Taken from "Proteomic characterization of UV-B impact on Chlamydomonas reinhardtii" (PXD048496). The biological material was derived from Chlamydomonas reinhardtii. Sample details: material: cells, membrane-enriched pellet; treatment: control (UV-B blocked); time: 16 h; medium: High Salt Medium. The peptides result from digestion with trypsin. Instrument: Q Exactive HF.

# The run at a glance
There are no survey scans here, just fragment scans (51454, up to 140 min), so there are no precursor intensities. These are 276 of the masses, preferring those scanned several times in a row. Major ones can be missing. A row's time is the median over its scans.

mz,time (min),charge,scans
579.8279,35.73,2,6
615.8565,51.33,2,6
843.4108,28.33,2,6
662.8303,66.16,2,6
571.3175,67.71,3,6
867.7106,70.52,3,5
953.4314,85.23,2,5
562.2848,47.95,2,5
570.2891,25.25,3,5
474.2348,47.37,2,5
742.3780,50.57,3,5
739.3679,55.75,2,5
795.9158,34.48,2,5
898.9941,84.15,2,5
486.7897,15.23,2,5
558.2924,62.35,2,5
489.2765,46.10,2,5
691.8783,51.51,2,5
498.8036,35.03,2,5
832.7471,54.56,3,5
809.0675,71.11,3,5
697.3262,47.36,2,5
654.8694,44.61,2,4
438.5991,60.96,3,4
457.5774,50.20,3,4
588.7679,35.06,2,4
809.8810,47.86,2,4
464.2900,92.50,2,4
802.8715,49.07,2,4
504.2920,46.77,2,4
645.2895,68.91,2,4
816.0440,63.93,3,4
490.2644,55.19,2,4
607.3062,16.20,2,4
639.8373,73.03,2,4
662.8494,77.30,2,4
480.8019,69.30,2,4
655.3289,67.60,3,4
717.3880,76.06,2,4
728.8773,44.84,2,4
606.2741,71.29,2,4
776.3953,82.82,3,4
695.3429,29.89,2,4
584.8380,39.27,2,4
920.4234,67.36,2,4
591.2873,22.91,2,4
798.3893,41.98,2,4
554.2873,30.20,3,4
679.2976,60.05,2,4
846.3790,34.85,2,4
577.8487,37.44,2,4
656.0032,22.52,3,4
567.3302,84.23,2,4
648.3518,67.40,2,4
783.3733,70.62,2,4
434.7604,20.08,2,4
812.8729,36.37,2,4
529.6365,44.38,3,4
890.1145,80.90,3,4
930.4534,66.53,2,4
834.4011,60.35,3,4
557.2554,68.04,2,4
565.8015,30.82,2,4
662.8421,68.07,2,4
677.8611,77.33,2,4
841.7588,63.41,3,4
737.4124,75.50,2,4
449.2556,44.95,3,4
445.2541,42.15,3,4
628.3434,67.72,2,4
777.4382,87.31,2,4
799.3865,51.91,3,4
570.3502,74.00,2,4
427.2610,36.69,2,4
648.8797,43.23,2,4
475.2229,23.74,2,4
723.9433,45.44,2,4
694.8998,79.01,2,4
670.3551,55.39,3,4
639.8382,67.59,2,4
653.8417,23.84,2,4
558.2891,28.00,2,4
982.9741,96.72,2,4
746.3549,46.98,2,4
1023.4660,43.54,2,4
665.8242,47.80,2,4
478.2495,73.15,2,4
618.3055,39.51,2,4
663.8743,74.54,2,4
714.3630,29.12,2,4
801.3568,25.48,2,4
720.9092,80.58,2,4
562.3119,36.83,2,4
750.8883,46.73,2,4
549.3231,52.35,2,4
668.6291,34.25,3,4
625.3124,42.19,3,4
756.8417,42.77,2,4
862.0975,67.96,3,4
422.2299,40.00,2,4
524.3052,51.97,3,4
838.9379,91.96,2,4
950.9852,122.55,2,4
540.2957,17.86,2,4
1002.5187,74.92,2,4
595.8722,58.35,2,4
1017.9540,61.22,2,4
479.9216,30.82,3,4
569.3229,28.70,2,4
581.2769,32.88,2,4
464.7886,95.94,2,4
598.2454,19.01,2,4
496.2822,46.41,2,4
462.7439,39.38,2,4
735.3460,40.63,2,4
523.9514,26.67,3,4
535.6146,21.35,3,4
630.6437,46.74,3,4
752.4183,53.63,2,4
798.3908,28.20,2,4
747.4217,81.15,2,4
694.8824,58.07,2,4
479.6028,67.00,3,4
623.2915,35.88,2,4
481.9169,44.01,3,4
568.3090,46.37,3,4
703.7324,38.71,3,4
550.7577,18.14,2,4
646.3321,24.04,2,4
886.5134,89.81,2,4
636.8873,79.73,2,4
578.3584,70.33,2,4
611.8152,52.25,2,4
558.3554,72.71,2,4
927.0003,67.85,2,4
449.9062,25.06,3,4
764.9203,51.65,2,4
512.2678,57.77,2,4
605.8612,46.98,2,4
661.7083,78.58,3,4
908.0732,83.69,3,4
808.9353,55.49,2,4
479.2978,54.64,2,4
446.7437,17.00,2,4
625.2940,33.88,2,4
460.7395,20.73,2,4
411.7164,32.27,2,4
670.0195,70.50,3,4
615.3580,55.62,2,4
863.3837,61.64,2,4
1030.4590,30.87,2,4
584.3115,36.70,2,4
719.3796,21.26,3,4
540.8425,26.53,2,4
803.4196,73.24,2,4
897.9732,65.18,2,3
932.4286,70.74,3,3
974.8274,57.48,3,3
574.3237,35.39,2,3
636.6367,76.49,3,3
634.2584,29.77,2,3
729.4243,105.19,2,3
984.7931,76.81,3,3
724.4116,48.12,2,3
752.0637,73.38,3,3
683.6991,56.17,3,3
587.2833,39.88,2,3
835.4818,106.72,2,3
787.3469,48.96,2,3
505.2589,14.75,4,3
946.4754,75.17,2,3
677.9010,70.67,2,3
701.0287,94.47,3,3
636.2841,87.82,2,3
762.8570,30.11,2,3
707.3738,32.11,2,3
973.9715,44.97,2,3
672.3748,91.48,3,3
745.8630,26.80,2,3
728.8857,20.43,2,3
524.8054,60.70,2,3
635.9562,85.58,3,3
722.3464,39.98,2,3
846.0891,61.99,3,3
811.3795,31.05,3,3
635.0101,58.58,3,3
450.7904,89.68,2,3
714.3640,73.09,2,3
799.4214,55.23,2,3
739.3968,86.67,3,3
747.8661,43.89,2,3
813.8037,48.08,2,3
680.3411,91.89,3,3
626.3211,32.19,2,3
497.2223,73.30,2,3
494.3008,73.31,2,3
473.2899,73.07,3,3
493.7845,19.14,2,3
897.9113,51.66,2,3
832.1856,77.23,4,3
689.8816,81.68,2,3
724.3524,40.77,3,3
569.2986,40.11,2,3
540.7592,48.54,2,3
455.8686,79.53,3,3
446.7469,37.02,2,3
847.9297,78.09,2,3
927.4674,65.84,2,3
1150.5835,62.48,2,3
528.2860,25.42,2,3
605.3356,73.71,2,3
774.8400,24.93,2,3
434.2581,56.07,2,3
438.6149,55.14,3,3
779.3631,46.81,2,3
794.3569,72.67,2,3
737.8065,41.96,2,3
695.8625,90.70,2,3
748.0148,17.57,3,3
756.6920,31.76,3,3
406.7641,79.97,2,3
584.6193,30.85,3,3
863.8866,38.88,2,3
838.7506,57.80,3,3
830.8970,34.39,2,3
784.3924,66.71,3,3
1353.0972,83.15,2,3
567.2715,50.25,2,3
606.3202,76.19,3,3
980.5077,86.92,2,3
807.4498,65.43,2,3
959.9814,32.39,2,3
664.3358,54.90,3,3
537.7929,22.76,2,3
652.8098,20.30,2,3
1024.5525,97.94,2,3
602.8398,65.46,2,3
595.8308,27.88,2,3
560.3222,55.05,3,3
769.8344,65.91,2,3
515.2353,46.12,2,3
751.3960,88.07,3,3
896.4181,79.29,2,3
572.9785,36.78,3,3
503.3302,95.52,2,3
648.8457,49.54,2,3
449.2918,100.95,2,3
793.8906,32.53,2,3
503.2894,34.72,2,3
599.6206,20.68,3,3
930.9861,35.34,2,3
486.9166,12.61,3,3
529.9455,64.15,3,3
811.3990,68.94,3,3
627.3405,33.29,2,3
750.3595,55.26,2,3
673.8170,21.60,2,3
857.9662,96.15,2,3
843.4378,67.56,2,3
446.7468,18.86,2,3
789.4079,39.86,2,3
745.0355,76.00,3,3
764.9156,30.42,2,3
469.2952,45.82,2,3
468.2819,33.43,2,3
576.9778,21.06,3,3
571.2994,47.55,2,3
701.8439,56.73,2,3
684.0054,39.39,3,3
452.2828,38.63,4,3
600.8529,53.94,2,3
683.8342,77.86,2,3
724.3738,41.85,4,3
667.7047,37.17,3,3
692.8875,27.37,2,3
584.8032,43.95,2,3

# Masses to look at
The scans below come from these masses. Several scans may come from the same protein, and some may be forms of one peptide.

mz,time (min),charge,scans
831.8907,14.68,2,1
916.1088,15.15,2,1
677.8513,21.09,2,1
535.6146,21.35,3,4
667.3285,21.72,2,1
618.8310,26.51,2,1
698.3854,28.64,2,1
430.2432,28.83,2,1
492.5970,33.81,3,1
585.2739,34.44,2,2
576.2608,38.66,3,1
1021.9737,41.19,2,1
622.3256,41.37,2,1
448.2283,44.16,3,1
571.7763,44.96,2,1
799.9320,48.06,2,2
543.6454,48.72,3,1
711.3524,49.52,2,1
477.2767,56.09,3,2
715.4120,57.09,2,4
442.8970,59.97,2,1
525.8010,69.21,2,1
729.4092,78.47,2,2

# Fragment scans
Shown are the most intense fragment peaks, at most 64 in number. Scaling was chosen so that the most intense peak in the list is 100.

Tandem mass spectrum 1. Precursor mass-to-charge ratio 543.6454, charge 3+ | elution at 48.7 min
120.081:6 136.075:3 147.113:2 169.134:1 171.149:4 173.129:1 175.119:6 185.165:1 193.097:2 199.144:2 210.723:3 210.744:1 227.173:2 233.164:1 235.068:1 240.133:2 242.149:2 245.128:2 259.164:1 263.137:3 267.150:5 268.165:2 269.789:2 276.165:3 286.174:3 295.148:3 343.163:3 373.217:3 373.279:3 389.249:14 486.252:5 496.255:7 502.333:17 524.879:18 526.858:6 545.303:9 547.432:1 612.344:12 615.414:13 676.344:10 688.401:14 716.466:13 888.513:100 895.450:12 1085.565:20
Top hit: LQKELDDATLLLTR - 99%
Peaks accounted for:
- y(1), 175.119
- b(2), 242.149
- int(ATL-H2O), 268.165
- y(2), 276.165
- int(ATL), 286.174
- y(3), 389.249
- int(KELD), 486.252
- y(4), 502.333
- y(5), 615.414
- y(6), 716.466
- b(8)-H2O, 895.450

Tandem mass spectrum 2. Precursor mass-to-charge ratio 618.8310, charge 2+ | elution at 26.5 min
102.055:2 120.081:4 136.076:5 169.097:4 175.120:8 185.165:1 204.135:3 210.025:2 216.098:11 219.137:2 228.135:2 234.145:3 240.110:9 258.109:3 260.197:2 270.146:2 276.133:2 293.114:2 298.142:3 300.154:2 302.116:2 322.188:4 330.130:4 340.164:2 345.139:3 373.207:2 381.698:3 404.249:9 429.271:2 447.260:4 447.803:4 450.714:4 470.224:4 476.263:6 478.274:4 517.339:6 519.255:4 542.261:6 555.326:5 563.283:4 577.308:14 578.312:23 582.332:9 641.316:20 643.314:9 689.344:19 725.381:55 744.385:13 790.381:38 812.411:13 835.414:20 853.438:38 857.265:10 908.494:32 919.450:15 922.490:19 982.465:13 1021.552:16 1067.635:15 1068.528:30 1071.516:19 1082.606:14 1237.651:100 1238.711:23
Top hit: TNVGGYQLGLSK - 90%
Peaks accounted for:
- imm(Y), 136.076
- b(2), 216.098
- y(2), 234.145
- b(3)-NH3, 298.142
- y(4), 404.249
- y(5), 517.339
- y(9), 922.490
- y(10), 1021.552

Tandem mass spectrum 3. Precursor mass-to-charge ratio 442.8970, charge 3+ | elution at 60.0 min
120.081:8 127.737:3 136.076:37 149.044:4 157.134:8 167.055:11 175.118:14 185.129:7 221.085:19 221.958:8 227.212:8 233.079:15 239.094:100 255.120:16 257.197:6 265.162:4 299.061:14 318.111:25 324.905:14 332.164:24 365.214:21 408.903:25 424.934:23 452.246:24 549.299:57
Top hit: AIMADLYPSFAK - 90%
Peaks accounted for:
- imm(F), 120.081
- imm(Y), 136.076
- a(2), 157.134
- b(2), 185.129
- int(MAD), 318.111
- y(3), 365.214
- y(4), 452.246
- y(5), 549.299

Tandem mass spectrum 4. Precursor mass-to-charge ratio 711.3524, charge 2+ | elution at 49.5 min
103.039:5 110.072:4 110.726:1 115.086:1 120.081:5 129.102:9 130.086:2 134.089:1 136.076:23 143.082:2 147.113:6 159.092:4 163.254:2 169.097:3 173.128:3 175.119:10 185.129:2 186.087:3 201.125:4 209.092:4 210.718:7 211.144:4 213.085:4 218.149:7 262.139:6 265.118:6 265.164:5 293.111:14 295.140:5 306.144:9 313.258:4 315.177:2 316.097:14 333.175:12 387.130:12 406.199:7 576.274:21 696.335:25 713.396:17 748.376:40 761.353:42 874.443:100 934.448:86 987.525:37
Top hit: AAYELINAGWDAK - 90%
Peaks accounted for:
- a(2), 115.086
- y(1)-H2O, 129.102
- y(1)-NH3, 130.086
- imm(Y), 136.076
- b(2), 143.082
- y(1), 147.113
- imm(W), 159.092
- int(NA), 186.087
- y(2)-NH3, 201.125
- y(2), 218.149
- int(YE-CO), 265.118
- int(YE), 293.111
- b(3), 306.144
- y(3), 333.175
- int(YEL), 406.199
- y(5), 576.274
- y(7), 761.353
- y(8), 874.443
- y(9), 987.525

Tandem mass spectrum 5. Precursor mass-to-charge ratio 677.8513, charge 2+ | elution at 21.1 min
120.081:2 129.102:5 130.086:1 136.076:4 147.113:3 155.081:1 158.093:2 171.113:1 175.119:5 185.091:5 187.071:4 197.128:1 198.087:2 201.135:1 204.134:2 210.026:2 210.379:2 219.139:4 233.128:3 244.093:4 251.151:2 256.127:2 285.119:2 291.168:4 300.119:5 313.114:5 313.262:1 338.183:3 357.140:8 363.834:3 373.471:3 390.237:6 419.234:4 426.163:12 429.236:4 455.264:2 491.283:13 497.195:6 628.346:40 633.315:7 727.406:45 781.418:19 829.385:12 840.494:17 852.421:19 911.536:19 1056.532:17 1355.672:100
Top hit: (+42.01)-AADGSAIVHTVGSK - 99%
Peaks accounted for:
- y(1)-H2O, 129.102
- y(1)-NH3, 130.086
- y(1), 147.113
- b(2), 185.091
- int(AD), 187.071
- int(ADG), 244.093
- y(3), 291.168
- b(3), 300.119
- int(VHT), 338.183
- b(4), 357.140
- y(4), 390.237
- b(5)-H2O, 426.163
- y(5), 491.283
- b(6)-H2O, 497.195
- y(6), 628.346
- y(7), 727.406
- y(8), 840.494
- y(9), 911.536

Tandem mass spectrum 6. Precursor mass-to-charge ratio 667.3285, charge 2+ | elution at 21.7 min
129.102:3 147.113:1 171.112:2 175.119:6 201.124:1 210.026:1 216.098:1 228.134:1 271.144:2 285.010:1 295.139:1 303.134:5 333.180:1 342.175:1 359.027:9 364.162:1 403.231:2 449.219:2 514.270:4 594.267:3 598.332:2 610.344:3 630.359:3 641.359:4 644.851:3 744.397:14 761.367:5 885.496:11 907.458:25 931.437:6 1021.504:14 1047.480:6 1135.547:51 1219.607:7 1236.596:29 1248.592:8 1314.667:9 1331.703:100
Top hit: PTNNYNNLLDR - 99%
Peaks accounted for:
- a(2), 171.112
- y(1), 175.119
- int(TN), 216.098
- int(NL), 228.134
- b(3)-H2O, 295.139
- int(NNL), 342.175
- y(3), 403.231
- y(5), 630.359
- y(6), 744.397
- y(7), 907.458
- b(8), 931.437
- y(8), 1021.504
- y(9), 1135.547
- y(10), 1236.596

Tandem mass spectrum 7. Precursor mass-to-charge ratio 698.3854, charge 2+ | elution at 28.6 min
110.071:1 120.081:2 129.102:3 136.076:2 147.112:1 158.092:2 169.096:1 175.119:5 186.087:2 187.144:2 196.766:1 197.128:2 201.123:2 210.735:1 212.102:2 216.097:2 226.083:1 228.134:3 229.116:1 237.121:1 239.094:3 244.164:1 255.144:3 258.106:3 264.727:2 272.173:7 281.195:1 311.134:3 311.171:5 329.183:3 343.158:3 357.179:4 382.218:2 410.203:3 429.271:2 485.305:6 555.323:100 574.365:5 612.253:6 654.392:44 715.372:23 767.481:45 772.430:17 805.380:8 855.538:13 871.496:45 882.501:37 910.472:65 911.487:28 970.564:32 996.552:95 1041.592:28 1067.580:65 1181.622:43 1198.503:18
Top hit: ITNANDIVPSVPR - 99%
Peaks accounted for:
- y(1)-NH3, 158.092
- y(1), 175.119
- int(NA), 186.087
- a(2), 187.144
- b(2)-H2O, 197.128
- int(DI-CO), 201.123
- int(TN), 216.097
- int(DI), 229.116
- y(2)-NH3, 255.144
- y(2), 272.173
- b(3)-H2O, 311.171
- b(3), 329.183
- int(NDI), 343.158
- y(5), 555.323
- b(6)-NH3, 612.253
- y(6), 654.392
- y(7), 767.481
- y(8), 882.501
- y(9), 996.552
- y(10), 1067.580
- y(11), 1181.622

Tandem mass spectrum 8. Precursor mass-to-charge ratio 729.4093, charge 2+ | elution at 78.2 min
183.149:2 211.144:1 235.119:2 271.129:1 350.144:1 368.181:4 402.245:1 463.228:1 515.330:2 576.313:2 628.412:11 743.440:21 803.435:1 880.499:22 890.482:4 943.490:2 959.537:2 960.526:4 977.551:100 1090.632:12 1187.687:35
Top hit: (+27.99)-EIPLPHDLLLNR - 85% or other - 15%
Peaks accounted for:
- int(IP-CO), 183.149
- int(IP), 211.144
- int(PH), 235.119
- b(2), 271.129
- int(PHD), 350.144
- b(3), 368.181
- y(3), 402.245
- int(LPHD), 463.228
- y(4), 515.330
- int(PHDLL), 576.313
- y(5), 628.412
- y(6), 743.440
- y(7), 880.499
- b(8), 943.490
- y(8)-H2O, 959.537
- y(8)-NH3, 960.526
- y(8), 977.551
- y(9), 1090.632
- y(10), 1187.687

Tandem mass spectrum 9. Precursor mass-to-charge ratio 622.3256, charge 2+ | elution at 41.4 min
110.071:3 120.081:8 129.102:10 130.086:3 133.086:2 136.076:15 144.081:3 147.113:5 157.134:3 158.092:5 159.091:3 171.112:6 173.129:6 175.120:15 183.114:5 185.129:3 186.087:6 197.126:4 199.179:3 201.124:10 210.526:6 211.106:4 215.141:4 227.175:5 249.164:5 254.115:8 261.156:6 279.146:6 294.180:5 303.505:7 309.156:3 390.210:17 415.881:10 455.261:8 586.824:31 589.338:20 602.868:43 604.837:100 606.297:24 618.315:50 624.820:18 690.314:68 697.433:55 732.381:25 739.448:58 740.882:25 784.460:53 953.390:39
Top hit: KFEAAAGGGPPNK - 90%
Peaks accounted for:
- imm(F), 120.081
- y(1)-H2O, 129.102
- y(1)-NH3, 130.086
- y(1), 147.113
- y(2), 261.156
- y(4), 455.261
- b(6), 618.315
- b(8), 732.381

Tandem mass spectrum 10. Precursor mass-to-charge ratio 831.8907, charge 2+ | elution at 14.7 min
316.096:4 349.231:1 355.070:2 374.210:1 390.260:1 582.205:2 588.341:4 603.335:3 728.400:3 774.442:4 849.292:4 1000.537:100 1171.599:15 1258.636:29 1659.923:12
Top hit: EGM(+15.99)ASGNPESVTLQAR - 90%
Peaks accounted for:
- b(3)-H2O, 316.096
- y(3), 374.210
- y(5), 588.341
- y(7), 774.442
- y(9), 1000.537
- y(11), 1171.599
- y(12), 1258.636

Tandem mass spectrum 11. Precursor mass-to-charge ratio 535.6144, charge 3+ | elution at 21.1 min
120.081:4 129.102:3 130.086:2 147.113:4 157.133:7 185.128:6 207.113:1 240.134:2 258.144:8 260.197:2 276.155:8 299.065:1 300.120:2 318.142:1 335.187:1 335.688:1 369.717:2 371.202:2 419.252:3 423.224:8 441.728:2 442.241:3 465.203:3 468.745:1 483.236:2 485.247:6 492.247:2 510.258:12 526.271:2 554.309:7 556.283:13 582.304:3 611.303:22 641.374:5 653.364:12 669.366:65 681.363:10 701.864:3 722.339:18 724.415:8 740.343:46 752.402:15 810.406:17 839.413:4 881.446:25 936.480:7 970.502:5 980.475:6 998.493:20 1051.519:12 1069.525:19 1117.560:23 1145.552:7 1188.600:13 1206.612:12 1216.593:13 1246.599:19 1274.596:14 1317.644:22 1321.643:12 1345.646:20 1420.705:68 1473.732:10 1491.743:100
Top hit: IAVDRNPVETSFEK - 99%
Peaks accounted for:
- imm(F), 120.081
- y(1)-H2O, 129.102
- y(1)-NH3, 130.086
- y(1), 147.113
- a(2), 157.133
- b(2), 185.128
- y(2)-H2O, 258.144
- y(2), 276.155
- b(6)++, 335.187
- int(VDR), 371.202
- y(3), 423.224
- int(AVDR), 442.241
- int(VDRN), 485.247
- y(4)-H2O, 492.247
- y(4), 510.258
- y(5), 611.303
- a(6), 641.374
- b(6), 669.366
- y(6)-H2O, 722.339
- y(6), 740.343
- y(7), 839.413
- y(10)-H2O, 1188.600
- y(10), 1206.612
- y(11), 1321.643
- y(12), 1420.705
- y(13)-H2O, 1473.732
- y(13), 1491.743

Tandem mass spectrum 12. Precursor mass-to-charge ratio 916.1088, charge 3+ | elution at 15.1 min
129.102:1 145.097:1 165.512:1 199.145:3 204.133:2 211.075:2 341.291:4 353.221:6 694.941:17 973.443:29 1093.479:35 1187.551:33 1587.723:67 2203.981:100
Top hit: VVTAGLGGSGSEAAGAAGAGDGVREEGAEGGK as its M+2 isotope - 60% or other - 40%
Peaks accounted for:
- y(1)-H2O, 129.102
- b(2), 199.145
- y(2), 204.133
- b(4)-H2O, 353.221
- y(22)++, 973.443
- y(26)-H2O++, 1093.479
- y(28)++, 1187.551
- y(18), 1587.723
- y(26), 2203.981

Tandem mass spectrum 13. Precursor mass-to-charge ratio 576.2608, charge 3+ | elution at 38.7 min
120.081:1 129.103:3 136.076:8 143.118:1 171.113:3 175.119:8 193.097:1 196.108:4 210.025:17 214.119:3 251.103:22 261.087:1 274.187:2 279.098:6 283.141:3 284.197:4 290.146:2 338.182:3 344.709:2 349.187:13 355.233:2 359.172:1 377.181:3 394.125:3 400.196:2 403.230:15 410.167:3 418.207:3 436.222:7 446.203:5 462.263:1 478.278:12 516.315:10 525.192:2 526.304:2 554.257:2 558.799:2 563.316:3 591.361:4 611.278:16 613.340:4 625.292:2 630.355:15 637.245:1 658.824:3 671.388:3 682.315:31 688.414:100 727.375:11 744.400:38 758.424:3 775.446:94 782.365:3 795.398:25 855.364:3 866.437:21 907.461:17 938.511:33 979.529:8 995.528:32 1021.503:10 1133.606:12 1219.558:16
Relative to scan 6, this peptide measures about 393.12 Da heavier. The peaks in common include that scan's y(1), y(3), y(5), y(6), y(7) and y(8).
Top hit: DYDPTNNYNNLLDR - 99%
Peaks accounted for:
- imm(Y), 136.076
- y(1), 175.119
- a(2), 251.103
- b(2)-H2O, 261.087
- b(2), 279.098
- y(2), 290.146
- b(3), 394.125
- y(3), 403.230
- y(4), 516.315
- y(5), 630.355
- y(6)-NH3, 727.375
- y(6), 744.400
- y(7), 907.461
- y(8), 1021.503
- y(10)-NH3, 1219.558
Probable co-eluting peptide: GILAIAGSEYR/2 at m/z 575.32, with b(2) 171.113, b(3) 284.197, y(2) 338.182, b(4) 355.233, y(4) 554.257, y(5) 611.278, y(6) 682.315, y(7) 795.398, y(8) 866.437

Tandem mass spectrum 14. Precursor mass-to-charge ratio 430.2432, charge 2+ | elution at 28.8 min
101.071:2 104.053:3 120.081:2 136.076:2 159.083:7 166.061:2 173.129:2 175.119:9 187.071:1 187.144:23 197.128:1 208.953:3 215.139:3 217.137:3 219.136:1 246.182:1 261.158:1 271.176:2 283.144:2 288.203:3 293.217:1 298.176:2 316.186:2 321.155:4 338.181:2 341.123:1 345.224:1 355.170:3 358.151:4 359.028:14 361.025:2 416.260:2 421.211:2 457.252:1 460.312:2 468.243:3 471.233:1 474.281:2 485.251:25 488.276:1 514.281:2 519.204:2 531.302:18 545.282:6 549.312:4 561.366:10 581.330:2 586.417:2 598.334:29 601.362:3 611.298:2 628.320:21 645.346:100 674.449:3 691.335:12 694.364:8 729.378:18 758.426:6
Top hit: TINGWLR - 99%
Peaks accounted for:
- y(1), 175.119
- a(2), 187.144
- b(2)-H2O, 197.128
- b(2), 215.139
- y(2)-NH3, 271.176
- y(2), 288.203
- int(NGW), 358.151
- y(3)-NH3, 457.252
- int(INGW), 471.233
- y(3), 474.281
- y(4)-NH3, 514.281
- y(4), 531.302
- y(5)-NH3, 628.320
- y(5), 645.346
- y(6), 758.426

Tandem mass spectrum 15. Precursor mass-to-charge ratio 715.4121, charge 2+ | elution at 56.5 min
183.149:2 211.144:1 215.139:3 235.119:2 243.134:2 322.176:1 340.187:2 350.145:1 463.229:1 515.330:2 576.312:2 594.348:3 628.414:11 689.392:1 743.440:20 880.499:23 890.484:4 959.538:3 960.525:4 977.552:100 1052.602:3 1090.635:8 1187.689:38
Compared with scan 8, the neutral mass is about 27.99 Da lighter. Recurring here: that scan's y(4), y(5), y(6), y(7), y(8), y(9) and y(10). Shifted by that mass: that scan's b(2) to 243.134, b(3) to 340.187.
Top hit: EIPLPHDLLLNR - 99%
Peaks accounted for:
- int(IP-CO), 183.149
- int(IP), 211.144
- a(2), 215.139
- int(PH), 235.119
- b(2), 243.134
- b(3)-H2O, 322.176
- b(3), 340.187
- int(PHD), 350.145
- int(LPHD), 463.229
- y(4), 515.330
- int(PHDLL), 576.312
- y(10)++, 594.348
- y(5), 628.414
- y(6), 743.440
- y(7), 880.499
- y(8)-H2O, 959.538
- y(8)-NH3, 960.525
- y(8), 977.552
- y(9), 1090.635
- y(10), 1187.689

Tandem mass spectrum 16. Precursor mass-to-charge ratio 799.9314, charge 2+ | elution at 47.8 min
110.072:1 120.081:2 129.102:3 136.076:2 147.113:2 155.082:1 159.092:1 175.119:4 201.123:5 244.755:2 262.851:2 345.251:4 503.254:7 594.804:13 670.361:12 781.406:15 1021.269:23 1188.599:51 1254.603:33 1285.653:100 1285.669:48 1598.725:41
Top hit: TVLPPGAEFIAGGGNAK - 90%
Peaks accounted for:
- imm(F), 120.081
- y(1)-H2O, 129.102
- y(1), 147.113
- int(PG), 155.082
- b(2), 201.123
- y(6), 503.254
- y(13)++, 594.804
- y(13), 1188.599
- y(14), 1285.653

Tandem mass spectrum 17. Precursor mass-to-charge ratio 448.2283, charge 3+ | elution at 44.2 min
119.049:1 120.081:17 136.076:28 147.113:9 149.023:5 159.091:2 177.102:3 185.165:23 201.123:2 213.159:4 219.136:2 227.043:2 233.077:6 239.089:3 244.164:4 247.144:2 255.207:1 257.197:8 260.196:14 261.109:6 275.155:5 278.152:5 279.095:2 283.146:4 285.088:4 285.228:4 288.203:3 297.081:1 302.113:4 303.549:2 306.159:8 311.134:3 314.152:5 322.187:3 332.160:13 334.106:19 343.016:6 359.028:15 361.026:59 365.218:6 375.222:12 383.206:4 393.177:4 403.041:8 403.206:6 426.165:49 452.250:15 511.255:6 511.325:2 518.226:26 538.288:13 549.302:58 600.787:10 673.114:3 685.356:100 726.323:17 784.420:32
Relative to scan 3, this peptide measures about 15.99 Da heavier. The peaks in common include that scan's y(3), y(4) and y(5).
Top hit: AIM(+15.99)ADLYPSFAK - 99%
Peaks accounted for:
- imm(F), 120.081
- imm(Y), 136.076
- y(1), 147.113
- y(2)-NH3, 201.123
- y(5)++, 275.155
- b(3)-H2O, 314.152
- b(3), 332.160
- int(M(+15.99)AD), 334.106
- y(3), 365.218
- y(4), 452.250
- b(5), 518.226
- y(5), 549.302

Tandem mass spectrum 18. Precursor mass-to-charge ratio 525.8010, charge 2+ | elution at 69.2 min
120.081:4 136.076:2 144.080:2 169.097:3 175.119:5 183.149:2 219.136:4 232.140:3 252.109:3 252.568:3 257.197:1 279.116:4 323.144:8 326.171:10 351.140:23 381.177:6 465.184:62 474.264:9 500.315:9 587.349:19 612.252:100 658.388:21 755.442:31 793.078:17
Top hit: (-17.03)-QAIPALLEGR - 99%
Peaks accounted for:
- y(1), 175.119
- y(2), 232.140
- y(4), 474.264
- y(5), 587.349
- y(6), 658.388
- y(7), 755.442

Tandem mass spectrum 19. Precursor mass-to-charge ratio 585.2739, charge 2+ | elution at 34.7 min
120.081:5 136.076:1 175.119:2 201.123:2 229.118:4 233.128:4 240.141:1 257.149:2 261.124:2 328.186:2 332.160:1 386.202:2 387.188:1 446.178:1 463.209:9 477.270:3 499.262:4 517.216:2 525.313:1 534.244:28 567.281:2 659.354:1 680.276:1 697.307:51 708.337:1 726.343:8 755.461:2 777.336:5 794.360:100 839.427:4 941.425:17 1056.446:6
Top hit: LDFPYAGC(+57.02)AR - 99%
Peaks accounted for:
- imm(F), 120.081
- imm(Y), 136.076
- y(1), 175.119
- a(2), 201.123
- b(2), 229.118
- int(PY-CO), 233.128
- int(PY), 261.124
- int(PYA), 332.160
- y(4)-NH3, 446.178
- y(4), 463.209
- y(5)-NH3, 517.216
- y(5), 534.244
- y(6)-NH3, 680.276
- y(6), 697.307
- y(7)-NH3, 777.336
- y(7), 794.360
- y(8), 941.425
- y(9), 1056.446

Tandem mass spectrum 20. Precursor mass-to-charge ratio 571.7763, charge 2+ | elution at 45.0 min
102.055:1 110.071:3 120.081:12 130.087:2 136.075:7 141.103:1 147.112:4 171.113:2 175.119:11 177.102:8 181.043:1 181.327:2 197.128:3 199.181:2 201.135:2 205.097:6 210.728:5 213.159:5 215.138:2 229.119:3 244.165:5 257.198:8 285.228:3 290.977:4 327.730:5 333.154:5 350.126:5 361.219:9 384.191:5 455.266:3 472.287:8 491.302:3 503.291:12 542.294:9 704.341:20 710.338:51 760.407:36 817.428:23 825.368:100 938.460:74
Top hit: GFLDAYDSVR - 99%
Peaks accounted for:
- imm(F), 120.081
- imm(Y), 136.075
- y(1), 175.119
- a(2), 177.102
- b(2), 205.097
- int(LD), 229.119
- y(3), 361.219
- y(6), 710.338
- y(7), 825.368
- y(8), 938.460

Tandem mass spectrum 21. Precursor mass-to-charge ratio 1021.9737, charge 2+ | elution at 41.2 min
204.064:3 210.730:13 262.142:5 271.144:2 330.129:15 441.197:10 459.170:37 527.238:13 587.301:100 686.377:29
Top hit: (+42.01)-SEAEAETQSGPVEVPDIDK - 90%
Peaks accounted for:
- y(2), 262.142
- b(3), 330.129
- int(EVPD), 441.197
- b(4), 459.170
- y(5), 587.301
- y(6), 686.377

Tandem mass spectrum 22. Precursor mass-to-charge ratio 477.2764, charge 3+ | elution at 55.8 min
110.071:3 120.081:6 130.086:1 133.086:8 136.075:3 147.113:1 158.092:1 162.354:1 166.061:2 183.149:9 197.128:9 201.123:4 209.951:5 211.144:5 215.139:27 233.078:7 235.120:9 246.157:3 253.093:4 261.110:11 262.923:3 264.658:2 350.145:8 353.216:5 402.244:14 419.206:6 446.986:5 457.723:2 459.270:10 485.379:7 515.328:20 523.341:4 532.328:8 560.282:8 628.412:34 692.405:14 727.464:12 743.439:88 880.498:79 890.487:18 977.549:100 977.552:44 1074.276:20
Same neutral mass as scan 15, at another charge. The peaks in common include scan 15's y(4), y(5), y(6), y(7) and y(8).
Top hit: EIPLPHDLLLNR - 99%
Peaks accounted for:
- imm(H), 110.071
- y(1)-NH3, 158.092
- int(IP-CO), 183.149
- int(IP), 211.144
- a(2), 215.139
- int(PH), 235.120
- int(HD), 253.093
- int(PHD), 350.145
- y(3), 402.244
- y(4), 515.328
- int(PLPHD), 560.282
- y(5), 628.412
- y(6), 743.439
- y(7), 880.498
- y(8), 977.552

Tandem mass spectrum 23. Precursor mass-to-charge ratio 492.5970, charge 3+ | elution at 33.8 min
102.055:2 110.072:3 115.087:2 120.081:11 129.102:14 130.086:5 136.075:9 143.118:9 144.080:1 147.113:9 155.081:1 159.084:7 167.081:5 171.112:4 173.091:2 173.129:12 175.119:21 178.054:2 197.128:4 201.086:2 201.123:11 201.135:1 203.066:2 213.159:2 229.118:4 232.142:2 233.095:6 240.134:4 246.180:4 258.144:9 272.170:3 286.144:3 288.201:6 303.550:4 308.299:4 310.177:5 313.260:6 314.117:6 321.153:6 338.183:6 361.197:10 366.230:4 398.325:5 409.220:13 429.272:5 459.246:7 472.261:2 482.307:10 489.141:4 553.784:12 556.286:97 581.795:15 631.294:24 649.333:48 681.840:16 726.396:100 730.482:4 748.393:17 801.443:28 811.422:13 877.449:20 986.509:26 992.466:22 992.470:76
Top hit: LSLGIDEVKDC(+57.02)VK - 99%
Peaks accounted for:
- imm(E), 102.055
- y(1)-H2O, 129.102
- y(1)-NH3, 130.086
- y(1), 147.113
- a(2), 173.129
- b(2), 201.123
- int(SLG-H2O), 240.134
- y(2), 246.180
- int(SLG), 258.144
- y(10)++, 581.795
- y(5), 649.333
- y(12)++, 681.840
- y(6), 748.393
- y(7), 877.449
- y(8), 992.470

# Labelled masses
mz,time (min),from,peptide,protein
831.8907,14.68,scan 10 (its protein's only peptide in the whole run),EGM(+15.99)ASGNPESVTLQAR,Uncharacterized protein (A0A2K3CYA2) (rests on one peptide)
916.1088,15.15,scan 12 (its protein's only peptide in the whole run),VVTAGLGGSGSEAAGAAGAGDGVREEGAEGGK as its M+2 isotope (uncertain),"Endonuclease/exonuclease/phosphatase domain-containing protein (A0A2K3DEZ7), if the peptide is right (rests on one peptide)"
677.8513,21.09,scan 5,(+42.01)-AADGSAIVHTVGSK,Myosin heavy chain (A0A2K3CTD1)
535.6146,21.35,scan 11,IAVDRNPVETSFEK,psaA
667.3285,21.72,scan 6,PTNNYNNLLDR,psaA
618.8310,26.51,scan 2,TNVGGYQLGLSK,Myosin heavy chain (A0A2K3CTD1)
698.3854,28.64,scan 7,ITNANDIVPSVPR,Fungal lipase-type domain-containing protein (A0A2K3E4U8)
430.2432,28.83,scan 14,TINGWLR,psaA
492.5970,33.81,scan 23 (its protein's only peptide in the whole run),LSLGIDEVKDC(+57.02)VK,SGT1 (rests on one peptide)
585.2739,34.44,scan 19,LDFPYAGC(+57.02)AR,Pherophorin domain-containing protein (A0A2K3DT03)
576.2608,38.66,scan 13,DYDPTNNYNNLLDR,psaA
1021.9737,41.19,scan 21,(+42.01)-SEAEAETQSGPVEVPDIDK,K Homology domain-containing protein (A8J3F8)
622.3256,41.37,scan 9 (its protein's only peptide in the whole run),KFEAAAGGGPPNK,Uncharacterized protein (A0A2K3D5H0) (rests on one peptide)
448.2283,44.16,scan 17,AIM(+15.99)ADLYPSFAK,psaA
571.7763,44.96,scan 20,GFLDAYDSVR,Fungal lipase-type domain-containing protein (A0A2K3E4U8)
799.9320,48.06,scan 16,TVLPPGAEFIAGGGNAK,Eukaryotic translation initiation factor 2A (A0A2K3DHP9)
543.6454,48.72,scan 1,LQKELDDATLLLTR,Uncharacterized protein (A8I5A0)
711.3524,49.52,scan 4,AAYELINAGWDAK,Uncharacterized protein (A8JEQ7)
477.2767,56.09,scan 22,EIPLPHDLLLNR,psaA
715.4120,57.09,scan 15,EIPLPHDLLLNR,psaA
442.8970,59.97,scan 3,AIMADLYPSFAK,psaA
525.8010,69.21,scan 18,(-17.03)-QAIPALLEGR,RNA helicase (A0A2K3DT16)
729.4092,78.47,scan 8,(+27.99)-EIPLPHDLLLNR,psaA

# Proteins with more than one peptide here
- Scans 2 and 5: 2 peptides of Myosin heavy chain (CHLRE_16g658650v5, A0A2K3CTD1). These scans cover residues 2-15 and 726-737 of its 1663 residues.
- Scans 3, 6, 8, 11, 13, 14, 15, 17 and 22: 6 peptides of Photosystem I P700 chlorophyll a apoprotein A1 (psaA, P12154). These scans cover residues 15-28, 236-259, 416-429 and 641-647 of its 751 residues.
- Scans 7 and 20: 2 peptides of Fungal lipase-type domain-containing protein (CHLRE_01g002400v5, A0A2K3E4U8). These scans cover residues 5-14 and 99-111 of its 229 residues.